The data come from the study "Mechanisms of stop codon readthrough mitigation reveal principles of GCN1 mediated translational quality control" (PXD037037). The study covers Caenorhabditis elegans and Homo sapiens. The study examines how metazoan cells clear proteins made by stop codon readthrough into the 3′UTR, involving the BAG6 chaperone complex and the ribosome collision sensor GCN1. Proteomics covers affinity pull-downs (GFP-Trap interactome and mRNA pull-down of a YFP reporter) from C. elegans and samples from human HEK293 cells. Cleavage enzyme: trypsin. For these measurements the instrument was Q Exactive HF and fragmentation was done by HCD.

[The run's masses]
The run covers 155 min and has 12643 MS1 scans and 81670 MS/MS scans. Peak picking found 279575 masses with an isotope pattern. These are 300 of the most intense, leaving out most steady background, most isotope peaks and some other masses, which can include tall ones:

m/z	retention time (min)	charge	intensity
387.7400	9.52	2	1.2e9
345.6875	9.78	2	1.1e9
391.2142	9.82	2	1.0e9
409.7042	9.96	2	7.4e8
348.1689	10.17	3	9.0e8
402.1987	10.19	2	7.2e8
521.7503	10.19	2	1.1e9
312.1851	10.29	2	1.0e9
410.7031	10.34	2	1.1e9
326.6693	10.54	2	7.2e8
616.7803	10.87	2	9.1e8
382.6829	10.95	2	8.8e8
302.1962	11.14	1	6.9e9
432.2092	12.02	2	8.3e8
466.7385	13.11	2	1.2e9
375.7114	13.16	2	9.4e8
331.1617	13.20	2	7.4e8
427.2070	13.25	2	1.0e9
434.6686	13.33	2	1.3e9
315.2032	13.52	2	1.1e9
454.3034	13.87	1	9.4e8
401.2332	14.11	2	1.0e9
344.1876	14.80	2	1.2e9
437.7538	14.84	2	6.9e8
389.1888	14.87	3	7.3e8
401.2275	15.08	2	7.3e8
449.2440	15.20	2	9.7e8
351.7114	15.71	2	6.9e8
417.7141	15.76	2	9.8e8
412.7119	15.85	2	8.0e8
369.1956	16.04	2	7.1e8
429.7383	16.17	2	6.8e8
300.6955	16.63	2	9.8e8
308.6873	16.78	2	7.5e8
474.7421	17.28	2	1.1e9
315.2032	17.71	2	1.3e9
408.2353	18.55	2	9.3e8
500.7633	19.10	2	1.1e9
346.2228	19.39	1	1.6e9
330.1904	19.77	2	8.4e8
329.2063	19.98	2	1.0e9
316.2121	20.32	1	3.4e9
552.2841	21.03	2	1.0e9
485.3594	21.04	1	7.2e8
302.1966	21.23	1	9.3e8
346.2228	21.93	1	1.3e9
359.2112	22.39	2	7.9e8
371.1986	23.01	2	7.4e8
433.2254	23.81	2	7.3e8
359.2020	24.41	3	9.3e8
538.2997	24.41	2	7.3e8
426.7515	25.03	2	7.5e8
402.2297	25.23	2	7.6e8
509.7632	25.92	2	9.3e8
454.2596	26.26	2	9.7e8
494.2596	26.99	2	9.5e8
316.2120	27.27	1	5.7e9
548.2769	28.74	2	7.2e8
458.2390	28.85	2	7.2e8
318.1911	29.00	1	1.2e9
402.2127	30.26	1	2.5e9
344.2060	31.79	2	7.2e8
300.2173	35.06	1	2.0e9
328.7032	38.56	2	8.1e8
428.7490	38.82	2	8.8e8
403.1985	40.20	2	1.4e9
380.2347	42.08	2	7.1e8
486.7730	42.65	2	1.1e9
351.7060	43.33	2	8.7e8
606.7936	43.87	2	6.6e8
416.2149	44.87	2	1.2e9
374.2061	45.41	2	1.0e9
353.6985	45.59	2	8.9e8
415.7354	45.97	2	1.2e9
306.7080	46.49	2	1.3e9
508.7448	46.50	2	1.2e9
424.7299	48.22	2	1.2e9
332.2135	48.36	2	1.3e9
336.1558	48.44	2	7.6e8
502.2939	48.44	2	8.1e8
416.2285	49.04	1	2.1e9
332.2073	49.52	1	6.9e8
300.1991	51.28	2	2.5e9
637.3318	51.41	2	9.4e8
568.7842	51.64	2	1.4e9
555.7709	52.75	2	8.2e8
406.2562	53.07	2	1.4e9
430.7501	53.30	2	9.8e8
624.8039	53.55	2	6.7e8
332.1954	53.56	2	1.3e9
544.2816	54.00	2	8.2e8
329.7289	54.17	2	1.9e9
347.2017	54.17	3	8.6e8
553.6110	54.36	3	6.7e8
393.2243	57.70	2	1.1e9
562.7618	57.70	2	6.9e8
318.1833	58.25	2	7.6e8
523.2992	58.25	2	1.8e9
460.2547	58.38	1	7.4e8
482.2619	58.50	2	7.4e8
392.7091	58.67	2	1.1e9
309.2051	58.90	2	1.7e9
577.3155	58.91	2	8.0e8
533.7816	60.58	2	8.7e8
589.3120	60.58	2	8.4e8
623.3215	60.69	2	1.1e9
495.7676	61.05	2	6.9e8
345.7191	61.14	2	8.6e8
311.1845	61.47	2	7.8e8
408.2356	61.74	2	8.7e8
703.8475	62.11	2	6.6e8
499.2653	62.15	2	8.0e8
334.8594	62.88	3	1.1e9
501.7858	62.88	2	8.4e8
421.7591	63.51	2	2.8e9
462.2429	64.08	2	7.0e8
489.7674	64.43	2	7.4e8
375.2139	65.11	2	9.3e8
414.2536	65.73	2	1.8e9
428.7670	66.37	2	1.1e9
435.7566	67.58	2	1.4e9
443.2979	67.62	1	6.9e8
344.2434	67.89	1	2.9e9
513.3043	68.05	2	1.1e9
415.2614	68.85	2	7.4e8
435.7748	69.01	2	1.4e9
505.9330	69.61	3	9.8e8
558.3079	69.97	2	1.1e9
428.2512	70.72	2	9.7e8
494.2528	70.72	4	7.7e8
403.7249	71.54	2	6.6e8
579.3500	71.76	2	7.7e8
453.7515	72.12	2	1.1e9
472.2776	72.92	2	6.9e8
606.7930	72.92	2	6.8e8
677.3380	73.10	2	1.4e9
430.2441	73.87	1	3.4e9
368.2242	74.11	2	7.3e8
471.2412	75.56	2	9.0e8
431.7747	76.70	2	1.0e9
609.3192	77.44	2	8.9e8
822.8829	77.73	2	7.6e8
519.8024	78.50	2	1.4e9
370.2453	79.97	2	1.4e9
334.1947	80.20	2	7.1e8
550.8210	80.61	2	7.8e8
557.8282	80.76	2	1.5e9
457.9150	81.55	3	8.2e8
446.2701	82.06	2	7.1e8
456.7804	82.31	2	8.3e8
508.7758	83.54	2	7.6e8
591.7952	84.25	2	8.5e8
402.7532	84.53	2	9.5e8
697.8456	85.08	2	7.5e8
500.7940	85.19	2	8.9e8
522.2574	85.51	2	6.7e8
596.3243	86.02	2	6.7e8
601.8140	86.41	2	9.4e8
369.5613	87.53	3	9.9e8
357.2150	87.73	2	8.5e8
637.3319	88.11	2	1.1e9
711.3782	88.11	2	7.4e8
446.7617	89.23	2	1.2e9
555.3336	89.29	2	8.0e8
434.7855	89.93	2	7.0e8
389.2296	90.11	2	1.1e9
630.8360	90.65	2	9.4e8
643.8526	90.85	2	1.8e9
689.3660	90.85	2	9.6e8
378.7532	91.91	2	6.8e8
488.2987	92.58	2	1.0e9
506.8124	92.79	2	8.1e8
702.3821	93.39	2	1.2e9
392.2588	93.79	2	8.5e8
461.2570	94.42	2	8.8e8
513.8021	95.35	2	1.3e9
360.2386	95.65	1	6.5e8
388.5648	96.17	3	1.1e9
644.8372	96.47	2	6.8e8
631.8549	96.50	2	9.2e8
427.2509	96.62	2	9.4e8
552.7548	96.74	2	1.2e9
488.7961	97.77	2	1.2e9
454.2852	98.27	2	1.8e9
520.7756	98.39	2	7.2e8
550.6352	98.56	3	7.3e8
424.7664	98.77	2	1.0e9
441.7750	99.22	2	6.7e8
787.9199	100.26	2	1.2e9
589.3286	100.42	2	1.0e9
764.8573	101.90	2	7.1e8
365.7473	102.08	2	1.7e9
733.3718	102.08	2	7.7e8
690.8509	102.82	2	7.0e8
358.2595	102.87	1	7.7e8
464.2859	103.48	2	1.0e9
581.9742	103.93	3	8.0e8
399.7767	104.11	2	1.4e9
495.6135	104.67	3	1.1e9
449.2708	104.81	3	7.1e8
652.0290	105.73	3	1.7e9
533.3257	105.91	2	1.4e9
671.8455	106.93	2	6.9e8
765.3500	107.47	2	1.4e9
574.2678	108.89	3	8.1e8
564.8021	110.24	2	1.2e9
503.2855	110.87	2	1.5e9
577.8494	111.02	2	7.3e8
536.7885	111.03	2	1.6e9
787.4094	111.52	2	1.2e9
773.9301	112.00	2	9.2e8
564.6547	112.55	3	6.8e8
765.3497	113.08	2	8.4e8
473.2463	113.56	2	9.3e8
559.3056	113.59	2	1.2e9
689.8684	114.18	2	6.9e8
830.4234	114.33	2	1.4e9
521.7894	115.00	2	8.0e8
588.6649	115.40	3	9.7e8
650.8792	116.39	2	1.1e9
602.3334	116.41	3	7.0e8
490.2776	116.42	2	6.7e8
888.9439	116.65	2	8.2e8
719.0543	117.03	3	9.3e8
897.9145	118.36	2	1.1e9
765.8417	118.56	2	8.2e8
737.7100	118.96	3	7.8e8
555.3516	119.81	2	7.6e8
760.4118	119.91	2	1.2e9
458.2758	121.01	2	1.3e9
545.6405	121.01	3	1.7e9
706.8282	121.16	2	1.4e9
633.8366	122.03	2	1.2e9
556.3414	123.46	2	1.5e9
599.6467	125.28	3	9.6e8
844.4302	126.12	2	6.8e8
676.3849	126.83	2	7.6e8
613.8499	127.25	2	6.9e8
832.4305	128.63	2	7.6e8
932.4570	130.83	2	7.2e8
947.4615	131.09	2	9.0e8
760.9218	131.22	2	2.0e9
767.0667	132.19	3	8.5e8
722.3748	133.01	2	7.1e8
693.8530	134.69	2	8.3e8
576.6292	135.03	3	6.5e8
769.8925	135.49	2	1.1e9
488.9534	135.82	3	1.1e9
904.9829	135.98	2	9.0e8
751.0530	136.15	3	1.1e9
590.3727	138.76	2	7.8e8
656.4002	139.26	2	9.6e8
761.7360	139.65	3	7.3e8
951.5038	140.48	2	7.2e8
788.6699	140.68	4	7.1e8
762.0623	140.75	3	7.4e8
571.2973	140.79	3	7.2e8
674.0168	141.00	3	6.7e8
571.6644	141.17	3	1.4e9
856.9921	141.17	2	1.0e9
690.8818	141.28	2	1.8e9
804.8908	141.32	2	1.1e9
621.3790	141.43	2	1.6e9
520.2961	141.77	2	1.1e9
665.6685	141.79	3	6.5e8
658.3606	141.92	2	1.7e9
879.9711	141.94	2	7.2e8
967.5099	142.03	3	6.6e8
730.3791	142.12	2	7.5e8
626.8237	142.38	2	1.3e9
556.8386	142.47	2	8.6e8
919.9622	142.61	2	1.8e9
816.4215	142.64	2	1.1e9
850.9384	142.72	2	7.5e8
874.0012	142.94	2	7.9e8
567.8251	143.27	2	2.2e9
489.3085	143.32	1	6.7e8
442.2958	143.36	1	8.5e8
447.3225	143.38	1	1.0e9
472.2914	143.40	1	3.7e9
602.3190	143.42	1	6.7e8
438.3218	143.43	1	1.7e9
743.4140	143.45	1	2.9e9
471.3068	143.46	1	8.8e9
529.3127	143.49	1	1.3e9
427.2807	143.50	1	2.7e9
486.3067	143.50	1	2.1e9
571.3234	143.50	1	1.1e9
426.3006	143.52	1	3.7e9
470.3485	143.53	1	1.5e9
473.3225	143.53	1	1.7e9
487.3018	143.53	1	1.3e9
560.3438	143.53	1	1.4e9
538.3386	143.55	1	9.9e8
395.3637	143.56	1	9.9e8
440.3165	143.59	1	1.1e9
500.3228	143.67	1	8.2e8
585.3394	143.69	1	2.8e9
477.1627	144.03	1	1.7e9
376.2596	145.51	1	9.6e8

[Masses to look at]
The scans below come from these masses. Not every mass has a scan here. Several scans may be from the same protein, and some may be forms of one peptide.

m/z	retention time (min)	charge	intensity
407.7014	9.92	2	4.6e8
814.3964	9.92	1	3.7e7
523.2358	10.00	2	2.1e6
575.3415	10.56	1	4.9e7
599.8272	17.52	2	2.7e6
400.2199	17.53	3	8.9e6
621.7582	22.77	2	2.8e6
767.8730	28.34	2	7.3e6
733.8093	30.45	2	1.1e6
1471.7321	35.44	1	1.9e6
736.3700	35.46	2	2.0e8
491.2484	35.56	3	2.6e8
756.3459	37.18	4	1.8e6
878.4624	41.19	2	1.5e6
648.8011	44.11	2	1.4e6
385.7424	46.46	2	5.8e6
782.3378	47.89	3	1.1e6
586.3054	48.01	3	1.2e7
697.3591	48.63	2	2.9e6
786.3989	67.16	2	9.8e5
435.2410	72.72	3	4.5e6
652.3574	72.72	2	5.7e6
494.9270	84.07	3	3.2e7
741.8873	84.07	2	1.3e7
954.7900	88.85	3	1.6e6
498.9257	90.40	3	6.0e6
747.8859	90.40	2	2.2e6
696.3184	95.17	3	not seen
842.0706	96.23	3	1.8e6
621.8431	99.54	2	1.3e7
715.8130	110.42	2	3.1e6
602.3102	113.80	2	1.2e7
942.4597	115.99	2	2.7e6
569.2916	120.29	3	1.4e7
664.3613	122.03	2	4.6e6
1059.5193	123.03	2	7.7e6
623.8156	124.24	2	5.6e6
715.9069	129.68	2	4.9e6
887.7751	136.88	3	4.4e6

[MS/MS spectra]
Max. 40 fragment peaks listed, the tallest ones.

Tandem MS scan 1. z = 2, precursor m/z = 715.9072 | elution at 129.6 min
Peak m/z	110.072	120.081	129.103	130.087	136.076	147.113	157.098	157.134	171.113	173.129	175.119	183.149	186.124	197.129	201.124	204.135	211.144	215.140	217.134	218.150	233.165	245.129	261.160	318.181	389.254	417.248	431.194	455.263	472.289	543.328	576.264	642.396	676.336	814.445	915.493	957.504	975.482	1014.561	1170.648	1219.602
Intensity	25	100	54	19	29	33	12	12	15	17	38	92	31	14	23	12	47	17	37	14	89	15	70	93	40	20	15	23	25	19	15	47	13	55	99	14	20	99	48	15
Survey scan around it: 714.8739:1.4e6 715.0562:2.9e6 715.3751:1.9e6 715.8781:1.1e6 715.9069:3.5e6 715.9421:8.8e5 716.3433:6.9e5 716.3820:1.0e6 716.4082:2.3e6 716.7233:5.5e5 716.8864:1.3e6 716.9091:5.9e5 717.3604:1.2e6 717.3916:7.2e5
Leading candidate: FLGVVTGDVAPSIR, probability 99%
From: WD_REPEATS_REGION domain-containing protein (CELE_Y45F10D.7, O62477)
Peak annotations: 120.081 = Imm-F, 129.103 = int(GV-CO), 157.098 = int(GV), 171.113 = int(LG), 173.129 = int(VT-CO), 175.119 = y1, 201.124 = int(VT), 233.165 = a2, 261.160 = b2, 318.181 = b3, 389.254 = a4, 417.248 = b4, 455.263 = y4-NH3, 472.289 = y4, 543.328 = y5, 642.396 = y6, 814.445 = y8, 915.493 = y9, 1014.561 = y10, 1170.648 = y12

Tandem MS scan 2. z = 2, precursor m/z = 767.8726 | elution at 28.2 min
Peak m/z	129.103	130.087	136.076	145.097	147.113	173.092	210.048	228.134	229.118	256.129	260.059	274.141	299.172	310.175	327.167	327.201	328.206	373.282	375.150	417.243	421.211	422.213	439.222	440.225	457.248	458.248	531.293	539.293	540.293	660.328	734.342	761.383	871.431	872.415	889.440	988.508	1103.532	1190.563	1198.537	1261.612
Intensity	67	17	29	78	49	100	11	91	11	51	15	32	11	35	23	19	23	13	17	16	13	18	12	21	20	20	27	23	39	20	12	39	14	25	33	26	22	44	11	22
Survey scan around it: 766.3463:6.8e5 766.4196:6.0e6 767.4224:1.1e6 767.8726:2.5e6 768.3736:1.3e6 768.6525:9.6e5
Leading candidate: TATASDVQTENGNVK, probability 99%
From: KH domain-containing protein akap-1 (akap-1, Q09285)
Peak annotations: 129.103 = y1-H2O, 130.087 = y1-NH3, 145.097 = a2, 147.113 = y1, 173.092 = b2, 228.134 = int(VQ), 256.129 = b3-H2O, 274.141 = b3, 327.167 = b4-H2O, 375.150 = int(TASD), 417.243 = y4, 531.293 = y5, 660.328 = y6, 761.383 = y7, 871.431 = y8-H2O, 872.415 = y8-NH3, 889.440 = y8, 988.508 = y9, 1103.532 = y10, 1190.563 = y11, 1261.612 = y12

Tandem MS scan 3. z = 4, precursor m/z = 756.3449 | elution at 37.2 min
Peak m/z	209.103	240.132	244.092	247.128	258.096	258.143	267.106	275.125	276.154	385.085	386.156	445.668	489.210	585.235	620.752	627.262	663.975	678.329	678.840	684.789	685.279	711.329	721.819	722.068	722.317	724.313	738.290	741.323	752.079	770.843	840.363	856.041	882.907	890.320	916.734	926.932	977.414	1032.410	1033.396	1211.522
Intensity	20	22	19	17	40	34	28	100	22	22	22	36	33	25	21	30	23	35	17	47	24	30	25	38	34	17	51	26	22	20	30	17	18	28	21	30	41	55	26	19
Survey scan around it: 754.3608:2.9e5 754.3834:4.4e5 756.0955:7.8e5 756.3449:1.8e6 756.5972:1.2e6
Leading candidate: HHENEAGDAAHAQIIESPHHENASYEK isolated at M+1, probability 90%
From: KH domain-containing protein akap-1 (akap-1, Q09285)
Peak annotations: 209.103 = int(AH), 244.092 = int(EN), 247.128 = a2, 258.143 = y2-H2O, 267.106 = int(HE), 275.125 = b2, 276.154 = y2, 386.156 = b3-H2O, 445.668 = b8^2, 489.210 = y8^2, 585.235 = b11^2, 620.752 = b12^2, 663.975 = y17^3, 684.789 = b13^2, 711.329 = y6, 721.819 = y26^4, 722.068 = y26^4 13C, 722.317 = y26^4 13C2, 741.323 = b14^2, 770.843 = y13^2, 840.363 = y7, 882.907 = y15-NH3^2, 890.320 = b8, 926.932 = y16^2, 977.414 = y8, 1032.410 = b10, 1211.522 = y10

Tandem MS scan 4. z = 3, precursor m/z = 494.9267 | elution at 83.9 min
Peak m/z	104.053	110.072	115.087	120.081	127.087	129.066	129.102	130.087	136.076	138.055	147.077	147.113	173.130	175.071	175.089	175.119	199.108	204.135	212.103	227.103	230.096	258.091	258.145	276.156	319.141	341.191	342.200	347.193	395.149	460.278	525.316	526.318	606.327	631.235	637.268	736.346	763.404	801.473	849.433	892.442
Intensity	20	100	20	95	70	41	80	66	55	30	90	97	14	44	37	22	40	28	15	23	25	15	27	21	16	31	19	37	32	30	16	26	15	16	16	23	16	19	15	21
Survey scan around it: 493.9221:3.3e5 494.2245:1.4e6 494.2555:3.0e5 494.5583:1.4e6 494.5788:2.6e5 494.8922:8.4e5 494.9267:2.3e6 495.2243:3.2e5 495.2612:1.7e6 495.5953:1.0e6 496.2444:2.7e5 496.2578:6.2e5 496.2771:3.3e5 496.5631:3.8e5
Leading candidate: SSPC[Carbamidomethyl]HIEVILAEK, probability 99%
From: Large ribosomal subunit protein uL22 (rpl-17, Q9BL19)
Peak annotations: 110.072 = Imm-H, 129.102 = y1-H2O, 130.087 = y1-NH3, 147.077 = a2, 147.113 = y1, 175.071 = b2, 230.096 = int(PC[Carbamidomethyl]-CO), 258.091 = int(PC[Carbamidomethyl]), 258.145 = y2-H2O, 276.156 = y2, 347.193 = y3, 395.149 = int(PC[Carbamidomethyl]H), 460.278 = y4, 606.327 = y10^2, 736.346 = int(PC[Carbamidomethyl]HIEV), 801.473 = y7

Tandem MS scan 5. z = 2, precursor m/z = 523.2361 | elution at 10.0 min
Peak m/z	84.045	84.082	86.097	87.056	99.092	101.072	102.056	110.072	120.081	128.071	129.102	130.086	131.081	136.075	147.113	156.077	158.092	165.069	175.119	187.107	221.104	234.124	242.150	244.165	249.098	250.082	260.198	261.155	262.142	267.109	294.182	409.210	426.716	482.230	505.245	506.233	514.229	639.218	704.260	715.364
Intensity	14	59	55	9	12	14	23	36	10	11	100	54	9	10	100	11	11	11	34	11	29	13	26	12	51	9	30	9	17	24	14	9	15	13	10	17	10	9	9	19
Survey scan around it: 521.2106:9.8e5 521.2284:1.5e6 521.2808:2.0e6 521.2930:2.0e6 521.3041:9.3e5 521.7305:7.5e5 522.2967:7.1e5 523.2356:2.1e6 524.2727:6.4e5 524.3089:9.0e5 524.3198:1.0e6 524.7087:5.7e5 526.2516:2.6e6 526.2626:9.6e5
Leading candidate: EHM[Oxidation]ENELK, probability 90%
From: Large ribosomal subunit protein mL37 (mrpl-37, O18199)
Peak annotations: 84.045 = Imm-E-H2O, 84.082 = Imm-K-NH3, 86.097 = Imm-L/I, 87.056 = Imm-N, 102.056 = a1, 110.072 = Imm-H, 129.102 = y1-H2O, 130.086 = y1-NH3, 147.113 = y1, 249.098 = b2-H2O, 260.198 = y2, 267.109 = b2, 514.229 = precursor-H2O^2, 639.218 = b5-H2O, 715.364 = y6-CH4SO

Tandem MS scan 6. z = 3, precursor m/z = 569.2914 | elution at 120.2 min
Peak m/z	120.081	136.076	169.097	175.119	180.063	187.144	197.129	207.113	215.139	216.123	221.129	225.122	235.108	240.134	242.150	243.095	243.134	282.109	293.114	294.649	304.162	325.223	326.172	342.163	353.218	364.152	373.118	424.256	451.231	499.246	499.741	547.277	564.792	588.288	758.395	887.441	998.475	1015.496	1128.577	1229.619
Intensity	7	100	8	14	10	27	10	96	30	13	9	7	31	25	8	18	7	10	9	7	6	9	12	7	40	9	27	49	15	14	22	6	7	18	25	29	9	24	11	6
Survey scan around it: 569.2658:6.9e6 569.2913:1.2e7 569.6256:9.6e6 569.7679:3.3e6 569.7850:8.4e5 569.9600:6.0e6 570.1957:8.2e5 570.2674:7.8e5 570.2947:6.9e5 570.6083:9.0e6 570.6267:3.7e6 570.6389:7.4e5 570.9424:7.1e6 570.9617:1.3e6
Leading candidate: AYELTLQEGLHFER, probability 99%
From: Probable enoyl-CoA hydratase, mitochondrial (ech-6, P34559)
Peak annotations: 120.081 = Imm-F, 136.076 = Imm-Y, 175.119 = y1, 187.144 = int(LT-CO), 197.129 = int(LT-H2O), 207.113 = a2, 215.139 = int(LT), 225.122 = int(EL-H2O), 235.108 = b2, 242.150 = int(LQ), 243.134 = int(EL), 293.114 = int(YE), 294.649 = y4^2, 304.162 = y2, 364.152 = b3, 451.231 = y3, 499.246 = y8-H2O^2, 499.741 = y8-NH3^2, 564.792 = y9^2, 588.288 = y4, 758.395 = y6, 887.441 = y7, 998.475 = y8-NH3, 1015.496 = y8, 1128.577 = y9, 1229.619 = y10

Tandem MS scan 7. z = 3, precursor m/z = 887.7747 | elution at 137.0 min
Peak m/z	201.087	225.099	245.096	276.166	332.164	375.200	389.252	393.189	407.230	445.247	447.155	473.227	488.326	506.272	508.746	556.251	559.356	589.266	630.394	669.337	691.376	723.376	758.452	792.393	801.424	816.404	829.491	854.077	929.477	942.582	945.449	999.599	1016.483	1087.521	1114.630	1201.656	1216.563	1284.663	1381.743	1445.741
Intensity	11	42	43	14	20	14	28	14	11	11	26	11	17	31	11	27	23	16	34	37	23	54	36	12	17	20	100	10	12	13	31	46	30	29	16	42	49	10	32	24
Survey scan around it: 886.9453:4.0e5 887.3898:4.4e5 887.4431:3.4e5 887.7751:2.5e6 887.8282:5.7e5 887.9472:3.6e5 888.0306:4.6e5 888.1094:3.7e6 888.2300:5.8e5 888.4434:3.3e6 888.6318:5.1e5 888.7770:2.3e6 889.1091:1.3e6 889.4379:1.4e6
Leading candidate: SHPAYIFEAAEPM[Oxidation]SDGIAQAAVLTR, probability 99%
From: Large ribosomal subunit protein mL37 (mrpl-37, O18199)
Peak annotations: 201.087 = int(EA), 225.099 = b2, 245.096 = int(PM[Oxidation]), 276.166 = y2, 389.252 = y3, 393.189 = b4, 445.247 = int(PAYI), 447.155 = int(PM[Oxidation]SD), 473.227 = b8^2, 508.746 = b9^2, 556.251 = b5, 559.356 = y5, 630.394 = y6, 669.337 = b6, 691.376 = y14-CH4SO^2, 723.376 = y14^2, 758.452 = y7, 816.404 = b7, 829.491 = y8, 942.582 = y9, 945.449 = b8, 999.599 = y10, 1016.483 = b9, 1087.521 = b10, 1114.630 = y11, 1201.656 = y12, 1216.563 = b11, 1381.743 = y14-CH4SO, 1445.741 = y14

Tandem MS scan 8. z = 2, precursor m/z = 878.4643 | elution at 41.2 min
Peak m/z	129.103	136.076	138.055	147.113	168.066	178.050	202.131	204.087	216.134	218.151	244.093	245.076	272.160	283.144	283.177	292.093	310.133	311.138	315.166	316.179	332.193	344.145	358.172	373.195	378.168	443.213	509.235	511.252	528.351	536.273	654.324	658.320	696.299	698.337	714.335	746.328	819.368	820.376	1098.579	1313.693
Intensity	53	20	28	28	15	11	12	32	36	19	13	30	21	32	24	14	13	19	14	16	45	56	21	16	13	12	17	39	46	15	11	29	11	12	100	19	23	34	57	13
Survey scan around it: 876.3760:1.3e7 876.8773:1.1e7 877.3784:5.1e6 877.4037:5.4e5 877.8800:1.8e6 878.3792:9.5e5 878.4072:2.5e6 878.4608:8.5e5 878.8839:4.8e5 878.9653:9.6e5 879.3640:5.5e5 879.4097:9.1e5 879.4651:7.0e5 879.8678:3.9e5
Leading candidate: EDVVSKPTDDAAPK[Carbamidomethyl]VK, probability 40% or none of these, probability 60%
From: Large ribosomal subunit protein uL22 (rpl-17, Q9BL19), if the peptide is right
Peak annotations: 129.103 = y1-H2O, 147.113 = y1, 245.076 = b2, 344.145 = b3, 443.213 = b4, 528.351 = y4, 1098.579 = y10

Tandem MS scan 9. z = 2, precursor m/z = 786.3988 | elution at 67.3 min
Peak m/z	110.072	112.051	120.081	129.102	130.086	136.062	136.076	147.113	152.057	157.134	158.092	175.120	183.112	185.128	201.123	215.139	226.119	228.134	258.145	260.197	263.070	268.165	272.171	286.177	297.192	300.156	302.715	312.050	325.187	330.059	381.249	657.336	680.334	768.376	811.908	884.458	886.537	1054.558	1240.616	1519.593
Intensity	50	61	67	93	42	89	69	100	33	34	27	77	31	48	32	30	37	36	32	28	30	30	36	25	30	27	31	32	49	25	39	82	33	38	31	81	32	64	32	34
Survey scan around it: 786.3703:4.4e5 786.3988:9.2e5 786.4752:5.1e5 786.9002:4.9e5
Leading candidate: ALM[Oxidation]DAGIVQPQEQR, probability 90%
From: ALG-1 INteracting protein (ain-1, Q17740)
Peak annotations: 157.134 = a2, 158.092 = y1-NH3, 175.120 = y1, 185.128 = b2, 268.165 = b3-CH4SO, 325.187 = int(VQP), 657.336 = y5, 768.376 = y6-NH3, 884.458 = y7, 1054.558 = y9, 1240.616 = y11

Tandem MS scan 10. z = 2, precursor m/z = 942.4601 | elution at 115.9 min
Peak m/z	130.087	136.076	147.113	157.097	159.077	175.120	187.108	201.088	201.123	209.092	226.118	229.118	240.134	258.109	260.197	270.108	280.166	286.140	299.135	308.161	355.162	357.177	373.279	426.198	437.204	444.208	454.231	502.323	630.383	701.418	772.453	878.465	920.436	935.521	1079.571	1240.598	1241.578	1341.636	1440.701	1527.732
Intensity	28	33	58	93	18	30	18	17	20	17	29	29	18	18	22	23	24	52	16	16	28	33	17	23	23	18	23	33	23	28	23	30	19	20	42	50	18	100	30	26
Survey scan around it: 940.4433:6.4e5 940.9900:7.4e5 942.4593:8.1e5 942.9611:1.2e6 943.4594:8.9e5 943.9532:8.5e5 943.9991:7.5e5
Leading candidate: not identified

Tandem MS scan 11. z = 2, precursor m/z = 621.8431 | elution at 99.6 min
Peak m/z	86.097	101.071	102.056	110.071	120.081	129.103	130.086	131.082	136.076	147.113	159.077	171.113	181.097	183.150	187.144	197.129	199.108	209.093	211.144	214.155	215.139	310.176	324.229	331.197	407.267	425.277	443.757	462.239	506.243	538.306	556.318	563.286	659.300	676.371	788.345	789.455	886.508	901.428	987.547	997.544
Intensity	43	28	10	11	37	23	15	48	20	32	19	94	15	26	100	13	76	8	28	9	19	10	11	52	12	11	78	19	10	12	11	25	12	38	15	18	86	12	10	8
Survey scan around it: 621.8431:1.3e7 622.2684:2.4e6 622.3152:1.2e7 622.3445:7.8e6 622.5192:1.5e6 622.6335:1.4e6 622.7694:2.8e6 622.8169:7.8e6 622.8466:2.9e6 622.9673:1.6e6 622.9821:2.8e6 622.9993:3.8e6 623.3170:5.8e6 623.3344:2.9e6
Leading candidate: SAPTPLLTMPSK, probability 99%
From: KH domain-containing protein akap-1 (akap-1, Q09285)
Peak annotations: 86.097 = Imm-L/I, 129.103 = y1-H2O, 130.086 = y1-NH3, 131.082 = a2, 147.113 = y1, 159.077 = b2, 171.113 = int(PT-CO), 181.097 = int(PT-H2O), 183.150 = int(PL-CO), 187.144 = int(LT-CO), 197.129 = int(LT-H2O), 199.108 = int(PT), 211.144 = int(PL), 215.139 = int(LT), 324.229 = int(PLL), 331.197 = y3, 425.277 = int(TPLL), 443.757 = y8^2, 462.239 = y4, 556.318 = int(PLLTM), 563.286 = y5, 676.371 = y6, 789.455 = y7, 886.508 = y8, 987.547 = y9

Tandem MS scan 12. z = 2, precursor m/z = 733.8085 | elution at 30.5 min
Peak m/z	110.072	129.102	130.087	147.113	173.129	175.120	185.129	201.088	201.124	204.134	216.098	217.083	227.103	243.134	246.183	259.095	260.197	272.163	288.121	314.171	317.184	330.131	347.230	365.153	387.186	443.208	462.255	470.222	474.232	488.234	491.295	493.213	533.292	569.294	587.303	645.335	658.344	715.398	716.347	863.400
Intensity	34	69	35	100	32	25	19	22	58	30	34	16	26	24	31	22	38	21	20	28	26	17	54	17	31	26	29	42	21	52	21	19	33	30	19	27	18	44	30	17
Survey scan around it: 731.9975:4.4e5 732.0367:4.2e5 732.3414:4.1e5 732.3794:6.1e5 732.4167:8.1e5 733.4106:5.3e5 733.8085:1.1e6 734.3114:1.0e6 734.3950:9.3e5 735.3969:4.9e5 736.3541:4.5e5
Leading candidate: TN[Deamidated]SDGEIEQGAC[Carbamidomethyl]GK, probability 15% or TNSDGEIEQ[Deamidated]GAC[Carbamidomethyl]GK, probability 15% or none of these, probability 70%
From: Uncharacterized protein F42H10.2 (F42H10.2, P34415), if the peptide is right
Peak annotations (top candidate): 129.102 = y1-H2O, 130.087 = y1-NH3, 147.113 = y1, 204.134 = y2, 217.083 = b2

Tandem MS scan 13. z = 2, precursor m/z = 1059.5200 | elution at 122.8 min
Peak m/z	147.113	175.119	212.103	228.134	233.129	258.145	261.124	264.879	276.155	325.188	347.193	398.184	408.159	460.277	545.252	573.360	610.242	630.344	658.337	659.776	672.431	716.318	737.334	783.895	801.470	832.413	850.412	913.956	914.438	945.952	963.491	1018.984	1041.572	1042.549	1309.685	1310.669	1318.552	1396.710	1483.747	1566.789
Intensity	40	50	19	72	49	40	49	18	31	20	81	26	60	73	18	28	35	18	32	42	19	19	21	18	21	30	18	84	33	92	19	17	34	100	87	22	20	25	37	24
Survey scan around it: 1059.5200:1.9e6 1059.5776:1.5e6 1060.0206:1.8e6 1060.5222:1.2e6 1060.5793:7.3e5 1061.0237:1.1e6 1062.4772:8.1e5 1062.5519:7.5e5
Leading candidate: unassigned

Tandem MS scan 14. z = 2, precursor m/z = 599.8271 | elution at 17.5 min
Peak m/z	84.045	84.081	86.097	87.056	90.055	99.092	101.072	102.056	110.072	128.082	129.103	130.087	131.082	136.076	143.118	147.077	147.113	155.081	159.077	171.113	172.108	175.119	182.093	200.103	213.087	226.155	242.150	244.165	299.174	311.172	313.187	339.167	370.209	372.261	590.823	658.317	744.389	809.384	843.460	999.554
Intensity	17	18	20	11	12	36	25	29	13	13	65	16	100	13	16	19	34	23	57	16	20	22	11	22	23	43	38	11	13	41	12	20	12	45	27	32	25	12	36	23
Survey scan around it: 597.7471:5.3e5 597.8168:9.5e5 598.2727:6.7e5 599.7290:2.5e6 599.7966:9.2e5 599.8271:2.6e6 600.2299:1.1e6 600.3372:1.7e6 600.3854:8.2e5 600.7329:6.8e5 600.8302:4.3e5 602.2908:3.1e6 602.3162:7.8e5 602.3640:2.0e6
Leading candidate: QAGVVNEEPKK, probability 99%
From: KH domain-containing protein akap-1 (akap-1, Q09285)
Peak annotations: 84.045 = Imm-E-H2O, 84.081 = Imm-K-NH3, 87.056 = Imm-N, 101.072 = a1, 102.056 = Imm-E, 129.103 = y1-H2O, 130.087 = y1-NH3, 147.113 = y1, 172.108 = a2, 182.093 = b2-H2O, 200.103 = b2, 313.187 = int(VVN), 339.167 = b4-NH3, 370.209 = int(GVVN), 372.261 = y3, 590.823 = precursor-H2O^2, 744.389 = y6, 809.384 = b8-H2O, 843.460 = y7, 999.554 = y9

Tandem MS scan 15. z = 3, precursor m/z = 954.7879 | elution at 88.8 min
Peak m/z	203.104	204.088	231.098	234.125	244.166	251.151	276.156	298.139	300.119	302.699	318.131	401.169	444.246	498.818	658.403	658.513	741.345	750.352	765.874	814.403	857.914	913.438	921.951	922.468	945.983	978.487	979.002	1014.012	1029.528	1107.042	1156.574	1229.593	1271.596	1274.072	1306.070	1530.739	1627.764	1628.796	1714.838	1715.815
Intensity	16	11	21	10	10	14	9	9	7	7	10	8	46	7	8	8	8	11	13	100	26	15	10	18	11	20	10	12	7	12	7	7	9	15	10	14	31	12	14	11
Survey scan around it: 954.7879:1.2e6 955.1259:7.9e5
Leading candidate: TESETTWAIQSPPTSTDSNREVPAEK isolated at M+1, probability 90%
From: DOMON domain-containing protein (C13B4.1, A0A486WXC8)
Peak annotations: 203.104 = a2, 231.098 = b2, 276.156 = y2, 298.139 = int(PAE), 300.119 = b3-H2O, 318.131 = b3, 444.246 = y4, 765.874 = y14^2, 814.403 = y15^2, 857.914 = y16^2, 913.438 = y17-NH3^2, 921.951 = y17^2, 978.487 = y18^2, 1014.012 = y19^2, 1029.528 = y9, 1107.042 = y20^2, 1530.739 = y14, 1714.838 = y16

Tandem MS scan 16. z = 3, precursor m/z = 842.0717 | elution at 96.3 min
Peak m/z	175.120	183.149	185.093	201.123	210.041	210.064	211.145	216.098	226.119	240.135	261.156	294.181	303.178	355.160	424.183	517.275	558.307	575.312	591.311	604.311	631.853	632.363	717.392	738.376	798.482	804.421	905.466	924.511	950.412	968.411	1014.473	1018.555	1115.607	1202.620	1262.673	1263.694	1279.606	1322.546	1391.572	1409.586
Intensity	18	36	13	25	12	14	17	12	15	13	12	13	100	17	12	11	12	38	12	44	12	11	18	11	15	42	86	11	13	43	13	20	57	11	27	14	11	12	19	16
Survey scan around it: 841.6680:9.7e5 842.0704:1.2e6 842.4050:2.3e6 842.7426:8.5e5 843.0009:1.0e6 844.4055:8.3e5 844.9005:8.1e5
Leading candidate: TNGDIHNDTPAADSPITSLSVDQR, probability 99%
From: WD_REPEATS_REGION domain-containing protein (CELE_Y45F10D.7, O62477)
Peak annotations: 175.120 = y1, 183.149 = int(PI-CO), 185.093 = int(SP), 201.123 = int(SL), 211.145 = int(PI), 216.098 = b2, 240.135 = int(PAA), 303.178 = y2, 355.160 = int(PAAD), 517.275 = y4, 558.307 = y10^2, 604.311 = y5, 717.392 = y6, 804.421 = y7, 905.466 = y8, 950.412 = b9-H2O, 968.411 = b9, 1018.555 = y9, 1115.607 = y10, 1202.620 = y11, 1322.546 = b13, 1391.572 = b14-H2O, 1409.586 = b14

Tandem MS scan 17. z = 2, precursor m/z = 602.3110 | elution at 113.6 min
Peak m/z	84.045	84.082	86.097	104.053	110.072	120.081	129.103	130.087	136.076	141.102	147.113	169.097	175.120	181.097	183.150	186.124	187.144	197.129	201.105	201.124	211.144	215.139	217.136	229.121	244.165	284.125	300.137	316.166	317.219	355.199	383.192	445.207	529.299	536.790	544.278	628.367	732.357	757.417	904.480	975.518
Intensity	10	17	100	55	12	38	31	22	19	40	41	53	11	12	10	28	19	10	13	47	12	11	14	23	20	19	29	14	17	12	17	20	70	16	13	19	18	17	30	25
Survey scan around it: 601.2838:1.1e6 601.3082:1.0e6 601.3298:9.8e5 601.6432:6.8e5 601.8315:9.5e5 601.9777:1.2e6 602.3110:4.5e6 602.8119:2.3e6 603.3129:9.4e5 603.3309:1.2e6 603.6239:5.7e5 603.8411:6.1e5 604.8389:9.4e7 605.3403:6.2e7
Leading candidate: MPAFEVPDAVK, probability 99%
From: Large ribosomal subunit protein mL37 (mrpl-37, O18199)
Peak annotations: 84.045 = Imm-E-H2O, 84.082 = Imm-K-NH3, 104.053 = Imm-M, 120.081 = Imm-F, 129.103 = y1-H2O, 130.087 = y1-NH3, 147.113 = y1, 201.105 = a2, 284.125 = int(PDA), 300.137 = b3, 316.166 = int(PAF), 317.219 = y3, 383.192 = int(VPDA), 445.207 = int(PAFE), 529.299 = y5, 536.790 = y10^2, 544.278 = int(PAFEV), 628.367 = y6, 757.417 = y7, 904.480 = y8, 975.518 = y9

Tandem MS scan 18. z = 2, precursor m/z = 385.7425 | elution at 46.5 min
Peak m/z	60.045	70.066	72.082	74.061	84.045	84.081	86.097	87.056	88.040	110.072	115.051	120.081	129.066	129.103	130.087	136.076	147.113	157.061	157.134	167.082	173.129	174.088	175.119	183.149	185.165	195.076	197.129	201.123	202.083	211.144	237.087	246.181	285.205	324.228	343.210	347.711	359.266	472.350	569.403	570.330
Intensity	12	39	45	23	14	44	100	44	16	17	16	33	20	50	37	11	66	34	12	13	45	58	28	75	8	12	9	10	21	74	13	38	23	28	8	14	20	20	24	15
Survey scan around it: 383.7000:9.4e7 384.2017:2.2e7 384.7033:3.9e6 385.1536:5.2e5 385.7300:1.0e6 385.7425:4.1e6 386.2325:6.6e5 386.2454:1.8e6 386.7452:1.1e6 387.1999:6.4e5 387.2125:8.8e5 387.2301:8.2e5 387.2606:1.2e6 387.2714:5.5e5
Leading candidate: NSPLIVK, probability 99%
From: a variant or close relative of Probable enoyl-CoA hydratase, mitochondrial (ech-6, P34559)
Peak annotations: 60.045 = Imm-S, 70.066 = Imm-P, 72.082 = Imm-V, 84.081 = Imm-K-NH3, 86.097 = Imm-L/I, 87.056 = a1, 129.103 = y1-H2O, 130.087 = y1-NH3, 147.113 = y1, 174.088 = a2, 183.149 = int(PL-CO), 202.083 = b2, 211.144 = int(PL), 246.181 = y2, 285.205 = y5^2, 324.228 = int(PLI), 359.266 = y3, 472.350 = y4, 569.403 = y5

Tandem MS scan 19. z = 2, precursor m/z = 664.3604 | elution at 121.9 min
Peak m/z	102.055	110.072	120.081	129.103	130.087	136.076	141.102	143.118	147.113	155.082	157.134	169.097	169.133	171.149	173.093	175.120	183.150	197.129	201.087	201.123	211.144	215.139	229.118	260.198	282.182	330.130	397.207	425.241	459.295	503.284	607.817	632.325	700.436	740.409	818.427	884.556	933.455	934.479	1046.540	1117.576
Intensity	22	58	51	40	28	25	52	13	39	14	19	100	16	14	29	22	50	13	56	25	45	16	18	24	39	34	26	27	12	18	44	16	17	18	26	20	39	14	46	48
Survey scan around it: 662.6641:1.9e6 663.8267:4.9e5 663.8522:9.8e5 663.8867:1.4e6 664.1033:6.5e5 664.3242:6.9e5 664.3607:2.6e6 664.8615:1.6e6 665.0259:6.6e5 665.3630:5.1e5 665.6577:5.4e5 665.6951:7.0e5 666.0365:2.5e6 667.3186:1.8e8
Leading candidate: IPALDSVENELK, probability 99%
From: ALG-1 INteracting protein (ain-1, Q17740)
Peak annotations: 102.055 = Imm-E, 129.103 = y1-H2O, 130.087 = y1-NH3, 147.113 = y1, 183.150 = a2, 211.144 = b2, 260.198 = y2, 282.182 = b3, 397.207 = int(PALD), 503.284 = y4, 607.817 = y11^2, 632.325 = y5, 818.427 = y7, 933.455 = y8, 1046.540 = y9, 1117.576 = y10

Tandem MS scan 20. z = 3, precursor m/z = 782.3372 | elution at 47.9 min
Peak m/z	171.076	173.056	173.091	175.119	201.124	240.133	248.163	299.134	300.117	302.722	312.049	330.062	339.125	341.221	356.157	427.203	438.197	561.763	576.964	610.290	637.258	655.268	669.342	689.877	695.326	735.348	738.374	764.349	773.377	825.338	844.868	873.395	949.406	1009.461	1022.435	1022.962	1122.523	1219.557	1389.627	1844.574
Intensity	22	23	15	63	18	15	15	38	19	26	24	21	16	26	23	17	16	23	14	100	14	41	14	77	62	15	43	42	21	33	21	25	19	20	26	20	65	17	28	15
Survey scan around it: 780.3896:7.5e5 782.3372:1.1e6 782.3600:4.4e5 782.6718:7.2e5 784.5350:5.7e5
Leading candidate: DGEP[Oxidation]GQGP[Oxidation]GEP[Oxidation]GPP[Oxidation]GPDAELHDR, probability 70% or none of these, probability 30%
From: Nematode cuticle collagen N-terminal domain-containing protein (col-48, Q9N3D7), if the peptide is right
Peak annotations: 171.076 = int(P[Oxidation]G), 173.056 = b2, 175.119 = y1, 299.134 = int(P[Oxidation]GQ), 300.117 = int(GEP[Oxidation]), 356.157 = int(P[Oxidation]GQG), 427.203 = y3, 438.197 = int(P[Oxidation]GPP[Oxidation]G), 561.763 = y10^2, 610.290 = y11^2, 669.342 = y5, 695.326 = y13^2, 844.868 = y16^2, 873.395 = y17^2, 1009.461 = y9, 1022.435 = y20^2, 1122.523 = y10, 1219.557 = y11, 1389.627 = y13

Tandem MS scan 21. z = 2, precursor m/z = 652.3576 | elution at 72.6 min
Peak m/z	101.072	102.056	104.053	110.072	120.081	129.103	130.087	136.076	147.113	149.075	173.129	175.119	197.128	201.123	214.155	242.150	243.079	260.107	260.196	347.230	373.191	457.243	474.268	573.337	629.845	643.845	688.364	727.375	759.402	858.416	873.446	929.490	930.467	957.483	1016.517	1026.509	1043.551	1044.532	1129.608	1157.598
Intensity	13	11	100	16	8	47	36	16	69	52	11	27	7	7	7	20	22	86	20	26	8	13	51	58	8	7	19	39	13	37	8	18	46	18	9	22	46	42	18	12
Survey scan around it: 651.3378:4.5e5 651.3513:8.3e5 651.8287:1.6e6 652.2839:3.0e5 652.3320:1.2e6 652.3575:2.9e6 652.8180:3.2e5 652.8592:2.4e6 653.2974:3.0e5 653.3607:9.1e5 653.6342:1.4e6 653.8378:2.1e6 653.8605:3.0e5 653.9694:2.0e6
Leading candidate: RQLEAEMVSLK, probability 99%
From: DUF148 domain-containing protein (CELE_Y47G6A.15, Q65XX4)
Peak annotations: 101.072 = Imm-Q, 102.056 = Imm-E, 104.053 = Imm-M, 129.103 = y1-H2O, 130.087 = y1-NH3, 147.113 = y1, 173.129 = int(SL-CO), 201.123 = int(SL), 214.155 = int(QL-CO), 242.150 = int(QL), 260.196 = y2, 347.230 = y3, 643.845 = precursor-NH3^2, 688.364 = y6-H2O, 727.375 = b6, 759.402 = y7-H2O, 858.416 = b7, 929.490 = a8, 957.483 = b8, 1026.509 = b9-H2O, 1129.608 = a10, 1157.598 = b10
Another precursor seems to contribute: MQLGNADVPTTR [z=2] - 175.119 = y1, 260.107 = b2, 373.191 = b3, 474.268 = y4, 573.337 = y5, 873.446 = y8, 930.467 = y9, 1043.551 = y10

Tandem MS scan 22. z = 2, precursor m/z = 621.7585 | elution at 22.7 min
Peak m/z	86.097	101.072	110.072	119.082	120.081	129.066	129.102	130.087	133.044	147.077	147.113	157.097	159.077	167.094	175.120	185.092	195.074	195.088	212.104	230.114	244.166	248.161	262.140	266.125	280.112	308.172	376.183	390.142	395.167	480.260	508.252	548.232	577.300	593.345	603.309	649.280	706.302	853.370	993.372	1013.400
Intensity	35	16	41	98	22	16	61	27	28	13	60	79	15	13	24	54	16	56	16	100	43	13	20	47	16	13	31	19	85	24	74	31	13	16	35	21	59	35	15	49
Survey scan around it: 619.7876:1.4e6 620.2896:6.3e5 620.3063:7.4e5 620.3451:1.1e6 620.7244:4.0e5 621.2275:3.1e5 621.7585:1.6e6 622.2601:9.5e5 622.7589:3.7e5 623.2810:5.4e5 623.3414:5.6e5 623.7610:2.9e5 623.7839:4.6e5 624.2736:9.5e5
Leading candidate: TQC[Carbamidomethyl]FGTGDNDK, probability 99%
From: Uncharacterized protein F42H10.2 (F42H10.2, P34415)
Peak annotations: 101.072 = Imm-Q, 120.081 = Imm-F, 129.102 = y1-H2O, 130.087 = y1-NH3, 133.044 = Imm-C(cam), 147.113 = y1, 212.104 = b2-H2O, 230.114 = b2, 262.140 = y2, 376.183 = y3, 390.142 = b3, 548.232 = y5, 649.280 = y6, 706.302 = y7, 853.370 = y8, 1013.400 = y9

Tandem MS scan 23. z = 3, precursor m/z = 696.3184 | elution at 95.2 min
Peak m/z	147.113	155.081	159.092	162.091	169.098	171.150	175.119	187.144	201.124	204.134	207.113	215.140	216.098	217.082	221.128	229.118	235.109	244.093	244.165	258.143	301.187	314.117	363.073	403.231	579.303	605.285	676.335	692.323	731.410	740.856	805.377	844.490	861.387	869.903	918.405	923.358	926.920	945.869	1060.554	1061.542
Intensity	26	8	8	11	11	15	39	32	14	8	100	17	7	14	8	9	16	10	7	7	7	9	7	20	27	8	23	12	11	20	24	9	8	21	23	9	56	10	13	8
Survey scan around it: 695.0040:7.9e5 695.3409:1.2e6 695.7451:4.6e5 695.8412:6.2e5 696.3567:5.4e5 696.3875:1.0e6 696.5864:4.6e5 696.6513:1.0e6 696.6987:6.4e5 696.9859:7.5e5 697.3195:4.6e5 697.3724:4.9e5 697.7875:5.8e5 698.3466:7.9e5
Leading candidate: SFNEEEFRLNESSDIDR, probability 99%
From: KH domain-containing protein akap-1 (akap-1, Q09285)
Peak annotations: 175.119 = y1, 201.124 = int(DI-CO), 207.113 = a2, 216.098 = int(NE-CO), 217.082 = int(ES), 229.118 = int(DI), 235.109 = b2, 244.093 = int(NE), 403.231 = y3, 605.285 = y5, 676.335 = y11^2, 692.323 = y6, 740.856 = y12^2, 805.377 = y13^2, 861.387 = y14-NH3^2, 869.903 = y14^2, 918.405 = y15-NH3^2, 926.920 = y15^2

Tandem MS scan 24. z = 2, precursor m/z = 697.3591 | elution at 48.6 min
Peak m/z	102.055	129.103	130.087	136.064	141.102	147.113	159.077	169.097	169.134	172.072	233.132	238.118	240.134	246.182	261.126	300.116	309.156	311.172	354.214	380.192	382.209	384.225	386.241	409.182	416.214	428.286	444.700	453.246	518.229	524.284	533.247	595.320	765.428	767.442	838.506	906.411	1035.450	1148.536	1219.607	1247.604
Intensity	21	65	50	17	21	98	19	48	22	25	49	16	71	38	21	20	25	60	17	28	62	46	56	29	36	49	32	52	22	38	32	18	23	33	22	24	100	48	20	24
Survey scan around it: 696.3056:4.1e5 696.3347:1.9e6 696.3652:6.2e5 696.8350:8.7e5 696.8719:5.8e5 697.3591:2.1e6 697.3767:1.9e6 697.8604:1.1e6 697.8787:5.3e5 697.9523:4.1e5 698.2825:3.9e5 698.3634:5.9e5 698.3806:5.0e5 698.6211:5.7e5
Leading candidate: RNFDSQSAELVK, probability 90%
From: DUF148 domain-containing protein (CELE_Y47G6A.15, Q65XX4)
Peak annotations: 102.055 = Imm-E, 129.103 = y1-H2O, 130.087 = y1-NH3, 147.113 = y1, 246.182 = y2, 409.182 = b7-H2O^2, 444.700 = b8-H2O^2, 518.229 = b9^2, 533.247 = b4, 906.411 = b8, 1035.450 = b9, 1148.536 = b10, 1219.607 = y11-H2O, 1247.604 = b11

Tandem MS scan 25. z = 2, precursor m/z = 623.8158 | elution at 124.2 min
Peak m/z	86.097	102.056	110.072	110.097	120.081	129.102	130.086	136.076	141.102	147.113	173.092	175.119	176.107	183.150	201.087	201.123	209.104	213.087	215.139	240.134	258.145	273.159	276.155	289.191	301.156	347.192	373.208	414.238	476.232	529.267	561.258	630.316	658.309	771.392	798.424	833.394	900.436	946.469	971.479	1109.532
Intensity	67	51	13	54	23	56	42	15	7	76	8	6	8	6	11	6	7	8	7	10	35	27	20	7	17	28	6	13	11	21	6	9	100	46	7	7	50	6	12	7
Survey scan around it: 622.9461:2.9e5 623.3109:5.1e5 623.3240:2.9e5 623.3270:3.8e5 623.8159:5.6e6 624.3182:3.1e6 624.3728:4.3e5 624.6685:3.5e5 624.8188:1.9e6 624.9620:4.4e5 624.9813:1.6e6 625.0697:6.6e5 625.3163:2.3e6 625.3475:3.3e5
Leading candidate: VDKADELEAEK, probability 99%
From: DUF148 domain-containing protein (CELE_Y47G6A.15, Q65XX4)
Peak annotations: 86.097 = Imm-L/I, 102.056 = Imm-E, 129.102 = y1-H2O, 130.086 = y1-NH3, 147.113 = y1, 173.092 = int(EA-CO), 201.087 = int(EA), 258.145 = y2-H2O, 276.155 = y2, 347.192 = y3, 414.238 = b4, 476.232 = y4, 529.267 = b5, 630.316 = a6, 658.309 = b6, 771.392 = b7, 833.394 = y7, 900.436 = b8, 971.479 = b9

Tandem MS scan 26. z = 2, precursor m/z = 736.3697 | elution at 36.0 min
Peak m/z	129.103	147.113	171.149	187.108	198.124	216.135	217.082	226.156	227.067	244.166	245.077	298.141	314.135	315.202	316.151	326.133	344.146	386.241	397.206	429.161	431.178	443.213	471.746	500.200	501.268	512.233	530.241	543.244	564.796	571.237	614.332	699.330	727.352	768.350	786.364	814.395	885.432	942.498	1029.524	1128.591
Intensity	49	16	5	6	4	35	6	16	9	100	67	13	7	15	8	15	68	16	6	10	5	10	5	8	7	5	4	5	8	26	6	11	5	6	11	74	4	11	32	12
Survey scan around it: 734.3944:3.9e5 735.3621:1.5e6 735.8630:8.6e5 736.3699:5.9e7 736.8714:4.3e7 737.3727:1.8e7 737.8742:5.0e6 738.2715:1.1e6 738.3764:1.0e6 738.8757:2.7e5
Leading candidate: EDVVSKPTDDAAPK, probability 99%
From: Large ribosomal subunit protein uL22 (rpl-17, Q9BL19)
Peak annotations: 129.103 = y1-H2O, 147.113 = y1, 187.108 = int(VS), 198.124 = int(SK-H2O), 216.135 = int(SK), 217.082 = a2, 226.156 = y2-H2O, 227.067 = b2-H2O, 244.166 = y2, 245.077 = b2, 314.135 = int(PTD), 315.202 = y3, 316.151 = a3, 326.133 = b3-H2O, 344.146 = b3, 386.241 = y4, 429.161 = int(PTDD), 443.213 = b4, 471.746 = y9^2, 500.200 = int(PTDDA), 501.268 = y5, 512.233 = b5-H2O, 530.241 = b5, 564.796 = y11^2, 571.237 = int(PTDDAA), 614.332 = y12^2, 699.330 = y7-H2O, 727.352 = precursor-H2O^2, 814.395 = y8, 942.498 = y9, 1029.524 = y10, 1128.591 = y11

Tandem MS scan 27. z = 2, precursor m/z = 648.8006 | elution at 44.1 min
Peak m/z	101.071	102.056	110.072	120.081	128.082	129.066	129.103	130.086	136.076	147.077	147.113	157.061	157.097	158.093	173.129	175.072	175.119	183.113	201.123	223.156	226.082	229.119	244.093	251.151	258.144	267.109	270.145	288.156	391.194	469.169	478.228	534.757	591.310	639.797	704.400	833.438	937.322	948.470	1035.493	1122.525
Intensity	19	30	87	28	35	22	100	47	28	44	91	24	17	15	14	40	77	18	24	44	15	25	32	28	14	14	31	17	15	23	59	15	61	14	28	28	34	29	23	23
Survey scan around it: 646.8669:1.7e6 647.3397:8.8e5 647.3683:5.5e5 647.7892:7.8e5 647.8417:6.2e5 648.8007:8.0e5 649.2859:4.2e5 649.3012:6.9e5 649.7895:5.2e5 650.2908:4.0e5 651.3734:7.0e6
Leading candidate: SSSSDELISSER, probability 99%
From: EGF-like domain-containing protein (CELE_Y51F10.3, Q8WTJ9)
Peak annotations: 102.056 = Imm-E, 147.077 = a2, 157.061 = b2-H2O, 158.093 = y1-NH3, 175.072 = b2, 175.119 = y1, 244.093 = b3-H2O, 270.145 = int(ISS-H2O), 288.156 = int(ISS), 391.194 = y3, 478.228 = y4, 591.310 = y5, 639.797 = precursor-H2O^2, 704.400 = y6, 833.438 = y7, 948.470 = y8, 1035.493 = y9, 1122.525 = y10

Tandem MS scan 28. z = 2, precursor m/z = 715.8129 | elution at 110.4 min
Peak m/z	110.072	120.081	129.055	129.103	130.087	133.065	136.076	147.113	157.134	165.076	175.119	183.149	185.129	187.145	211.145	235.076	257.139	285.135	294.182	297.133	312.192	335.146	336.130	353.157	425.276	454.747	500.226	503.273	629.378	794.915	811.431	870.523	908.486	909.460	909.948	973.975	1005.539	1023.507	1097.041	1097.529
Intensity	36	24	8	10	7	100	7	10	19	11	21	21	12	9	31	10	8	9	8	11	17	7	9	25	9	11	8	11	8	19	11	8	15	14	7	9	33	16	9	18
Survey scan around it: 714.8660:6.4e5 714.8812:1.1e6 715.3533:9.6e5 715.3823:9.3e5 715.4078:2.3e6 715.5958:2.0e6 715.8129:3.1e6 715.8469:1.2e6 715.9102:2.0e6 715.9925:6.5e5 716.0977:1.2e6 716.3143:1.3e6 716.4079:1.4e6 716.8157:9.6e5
Leading candidate: M[Oxidation]SVDEYWEDIK, probability 60% or none of these, probability 40%
From: Uncharacterized protein F42H10.2 (F42H10.2, P34415), if the peptide is right
Peak annotations: 129.103 = y1-H2O, 130.087 = y1-NH3, 136.076 = Imm-Y, 147.113 = y1, 235.076 = b2

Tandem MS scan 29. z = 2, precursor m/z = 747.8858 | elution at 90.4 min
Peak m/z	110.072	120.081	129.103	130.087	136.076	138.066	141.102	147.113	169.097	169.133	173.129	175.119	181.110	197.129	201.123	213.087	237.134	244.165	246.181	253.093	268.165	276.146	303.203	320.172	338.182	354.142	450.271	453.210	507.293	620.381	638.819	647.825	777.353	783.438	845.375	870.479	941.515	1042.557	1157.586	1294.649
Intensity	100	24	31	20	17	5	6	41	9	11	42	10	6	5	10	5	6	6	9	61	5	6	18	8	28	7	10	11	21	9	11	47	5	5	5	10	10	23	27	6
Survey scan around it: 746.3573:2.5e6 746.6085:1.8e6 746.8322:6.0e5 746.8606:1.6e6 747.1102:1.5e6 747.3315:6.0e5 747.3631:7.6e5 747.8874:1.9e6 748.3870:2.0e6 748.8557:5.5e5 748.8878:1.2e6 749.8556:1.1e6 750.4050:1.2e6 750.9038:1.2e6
Leading candidate: TVHDTASYLGFGVK, probability 99%
From: EGF-like domain-containing protein (CELE_Y51F10.3, Q8WTJ9)
Peak annotations: 110.072 = Imm-H, 120.081 = Imm-F, 129.103 = y1-H2O, 130.087 = y1-NH3, 136.076 = Imm-Y, 147.113 = y1, 173.129 = a2, 201.123 = b2, 237.134 = int(VH), 246.181 = y2, 253.093 = int(HD), 303.203 = y3, 320.172 = b3-H2O, 338.182 = b3, 354.142 = int(HDT), 450.271 = y4, 453.210 = b4, 507.293 = y5, 620.381 = y6, 638.819 = y12-H2O^2, 647.825 = y12^2, 783.438 = y7, 870.479 = y8, 941.515 = y9, 1042.557 = y10, 1157.586 = y11, 1294.649 = y12

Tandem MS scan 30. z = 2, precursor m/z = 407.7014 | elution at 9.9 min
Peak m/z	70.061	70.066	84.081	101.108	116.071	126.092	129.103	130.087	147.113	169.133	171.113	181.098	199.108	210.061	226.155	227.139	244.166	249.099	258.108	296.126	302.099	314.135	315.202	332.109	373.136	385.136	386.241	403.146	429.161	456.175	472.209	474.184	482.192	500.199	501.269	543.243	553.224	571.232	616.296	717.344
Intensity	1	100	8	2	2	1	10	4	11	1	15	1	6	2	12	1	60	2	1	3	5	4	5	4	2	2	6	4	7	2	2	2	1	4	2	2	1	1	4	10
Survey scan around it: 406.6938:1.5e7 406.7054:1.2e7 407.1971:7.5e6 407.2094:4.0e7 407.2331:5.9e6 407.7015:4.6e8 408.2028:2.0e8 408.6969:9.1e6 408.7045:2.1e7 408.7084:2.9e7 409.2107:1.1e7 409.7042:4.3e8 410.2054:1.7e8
Compared with scan 26, the neutral mass is about 657.34 Da lighter. Recurring here: that scan's y1, y2, y3, y4 and y5.
Leading candidate: PTDDAAPK, probability 99%
From: Large ribosomal subunit protein uL22 (rpl-17, Q9BL19)
Peak annotations: 70.066 = Imm-P, 84.081 = Imm-K-NH3, 101.108 = Imm-K, 129.103 = y1-H2O, 130.087 = y1-NH3, 147.113 = y1, 171.113 = a2, 181.098 = b2-H2O, 199.108 = b2, 226.155 = y2-H2O, 227.139 = y2-NH3, 244.166 = y2, 258.108 = int(DAA), 296.126 = b3-H2O, 302.099 = int(DDA), 314.135 = b3, 315.202 = y3, 332.109 = int(TDD), 373.136 = int(DDAA), 386.241 = y4, 403.146 = int(TDDA), 429.161 = b4, 482.192 = b5-H2O, 500.199 = b5, 501.269 = y5, 543.243 = a6, 553.224 = b6-H2O, 571.232 = b6, 616.296 = y6, 717.344 = y7

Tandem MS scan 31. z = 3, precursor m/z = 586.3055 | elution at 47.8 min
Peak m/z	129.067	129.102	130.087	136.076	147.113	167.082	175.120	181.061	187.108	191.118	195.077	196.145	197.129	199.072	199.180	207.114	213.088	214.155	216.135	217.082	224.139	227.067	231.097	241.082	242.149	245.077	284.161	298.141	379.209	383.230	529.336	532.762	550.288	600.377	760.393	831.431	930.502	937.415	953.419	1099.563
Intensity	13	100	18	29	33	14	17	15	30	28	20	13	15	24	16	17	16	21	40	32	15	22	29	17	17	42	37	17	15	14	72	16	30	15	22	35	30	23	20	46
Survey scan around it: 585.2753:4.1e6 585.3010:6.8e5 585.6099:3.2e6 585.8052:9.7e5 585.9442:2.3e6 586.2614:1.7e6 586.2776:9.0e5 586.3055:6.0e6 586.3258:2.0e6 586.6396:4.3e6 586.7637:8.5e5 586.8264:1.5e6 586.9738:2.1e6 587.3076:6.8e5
Leading candidate: EDVVSKPTDDAAPK[Carboxymethyl]VK, probability 40% or none of these, probability 60%
From: Large ribosomal subunit protein uL22 (rpl-17, Q9BL19), if the peptide is right
Peak annotations: 129.102 = y1-H2O, 130.087 = y1-NH3, 147.113 = y1, 217.082 = a2, 227.067 = b2-H2O, 245.077 = b2, 383.230 = int(PK[Carboxymethyl]V), 529.336 = y4, 550.288 = y10^2, 600.377 = y5, 1099.563 = y10

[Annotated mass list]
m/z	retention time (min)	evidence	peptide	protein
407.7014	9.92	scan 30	PTDDAAPK	rpl-17
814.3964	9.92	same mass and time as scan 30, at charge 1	PTDDAAPK	rpl-17
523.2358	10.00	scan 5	EHM[Oxidation]ENELK	mrpl-37
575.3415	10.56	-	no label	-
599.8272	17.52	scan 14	QAGVVNEEPKK	akap-1
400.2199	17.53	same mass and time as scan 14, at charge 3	QAGVVNEEPKK	akap-1
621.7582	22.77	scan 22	TQC[Carbamidomethyl]FGTGDNDK	F42H10.2
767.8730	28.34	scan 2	TATASDVQTENGNVK	akap-1
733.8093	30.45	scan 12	TN[Deamidated]SDGEIEQGAC[Carbamidomethyl]GK (only a guess)	F42H10.2, if the peptide is right
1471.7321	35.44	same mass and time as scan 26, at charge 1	EDVVSKPTDDAAPK	rpl-17
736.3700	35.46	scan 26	EDVVSKPTDDAAPK	rpl-17
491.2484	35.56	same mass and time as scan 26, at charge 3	EDVVSKPTDDAAPK	rpl-17
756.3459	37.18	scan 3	HHENEAGDAAHAQIIESPHHENASYEK isolated at M+1	akap-1
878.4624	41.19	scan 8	EDVVSKPTDDAAPK[Carbamidomethyl]VK (only a guess)	rpl-17, if the peptide is right
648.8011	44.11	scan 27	SSSSDELISSER	EGF-like domain-containing protein (Q8WTJ9)
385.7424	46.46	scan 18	NSPLIVK	a variant or close relative of ech-6
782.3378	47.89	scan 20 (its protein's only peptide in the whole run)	DGEP[Oxidation]GQGP[Oxidation]GEP[Oxidation]GPP[Oxidation]GPDAELHDR (uncertain)	col-48, if the peptide is right (rests on one peptide)
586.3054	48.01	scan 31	EDVVSKPTDDAAPK[Carboxymethyl]VK (only a guess)	rpl-17, if the peptide is right
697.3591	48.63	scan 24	RNFDSQSAELVK	DUF148 domain-containing protein (Q65XX4)
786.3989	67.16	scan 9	ALM[Oxidation]DAGIVQPQEQR	ain-1
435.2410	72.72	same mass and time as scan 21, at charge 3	RQLEAEMVSLK	DUF148 domain-containing protein (Q65XX4)
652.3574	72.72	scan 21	RQLEAEMVSLK	DUF148 domain-containing protein (Q65XX4)
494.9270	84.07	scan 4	SSPC[Carbamidomethyl]HIEVILAEK	rpl-17
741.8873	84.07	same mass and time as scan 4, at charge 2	SSPC[Carbamidomethyl]HIEVILAEK	rpl-17
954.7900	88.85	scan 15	TESETTWAIQSPPTSTDSNREVPAEK isolated at M+1	C13B4.1
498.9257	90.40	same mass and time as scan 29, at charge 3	TVHDTASYLGFGVK	EGF-like domain-containing protein (Q8WTJ9)
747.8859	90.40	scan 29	TVHDTASYLGFGVK	EGF-like domain-containing protein (Q8WTJ9)
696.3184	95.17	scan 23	SFNEEEFRLNESSDIDR	akap-1
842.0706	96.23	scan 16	TNGDIHNDTPAADSPITSLSVDQR	WD_REPEATS_REGION domain-containing protein (O62477)
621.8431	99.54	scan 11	SAPTPLLTMPSK	akap-1
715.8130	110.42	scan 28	M[Oxidation]SVDEYWEDIK (uncertain)	F42H10.2, if the peptide is right
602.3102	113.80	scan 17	MPAFEVPDAVK	mrpl-37
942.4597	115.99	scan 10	no label	-
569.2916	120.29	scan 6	AYELTLQEGLHFER	ech-6
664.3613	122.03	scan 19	IPALDSVENELK	ain-1
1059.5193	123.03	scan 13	no label	-
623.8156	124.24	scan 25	VDKADELEAEK	DUF148 domain-containing protein (Q65XX4)
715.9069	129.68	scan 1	FLGVVTGDVAPSIR	WD_REPEATS_REGION domain-containing protein (O62477)
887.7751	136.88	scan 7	SHPAYIFEAAEPM[Oxidation]SDGIAQAAVLTR	mrpl-37

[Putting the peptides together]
- Scans 1 and 16: 2 peptides of WD_REPEATS_REGION domain-containing protein (CELE_Y45F10D.7, O62477). These scans cover residues 14-27 and 487-510 of its 924 residues.
- Scans 2, 3, 11, 14 and 23: 5 peptides of KH domain-containing protein akap-1 (akap-1, Q09285). These scans cover residues 151-165, 278-288, 309-320, 367-383 and 462-488 of its 867 residues.
- Scans 4, 26 and 30: 3 peptides of Large ribosomal subunit protein uL22 (rpl-17, Q9BL19). These scans cover residues 143-169 of its 187 residues. Scans 8 and 31 may belong here too.
- Scans 5, 7 and 17: 3 peptides of Large ribosomal subunit protein mL37 (mrpl-37, O18199). These scans cover residues 32-42, 70-77 and 90-114 of its 432 residues.
- Scans 6 and 18: 2 peptides of Probable enoyl-CoA hydratase, mitochondrial (ech-6, P34559) or of its close relatives.
- Scans 9 and 19: 2 peptides of ALG-1 INteracting protein (ain-1, Q17740). These scans cover residues 548-559 and 614-627 of its 641 residues.
- Scans 21, 24 and 25: 3 peptides of DUF148 domain-containing protein (CELE_Y47G6A.15, Q65XX4). These scans cover residues 71-104 of its 278 residues.
- Scans 27 and 29: 2 peptides of EGF-like domain-containing protein (CELE_Y51F10.3, Q8WTJ9). These scans cover residues 50-63 and 249-260 of its 337 residues.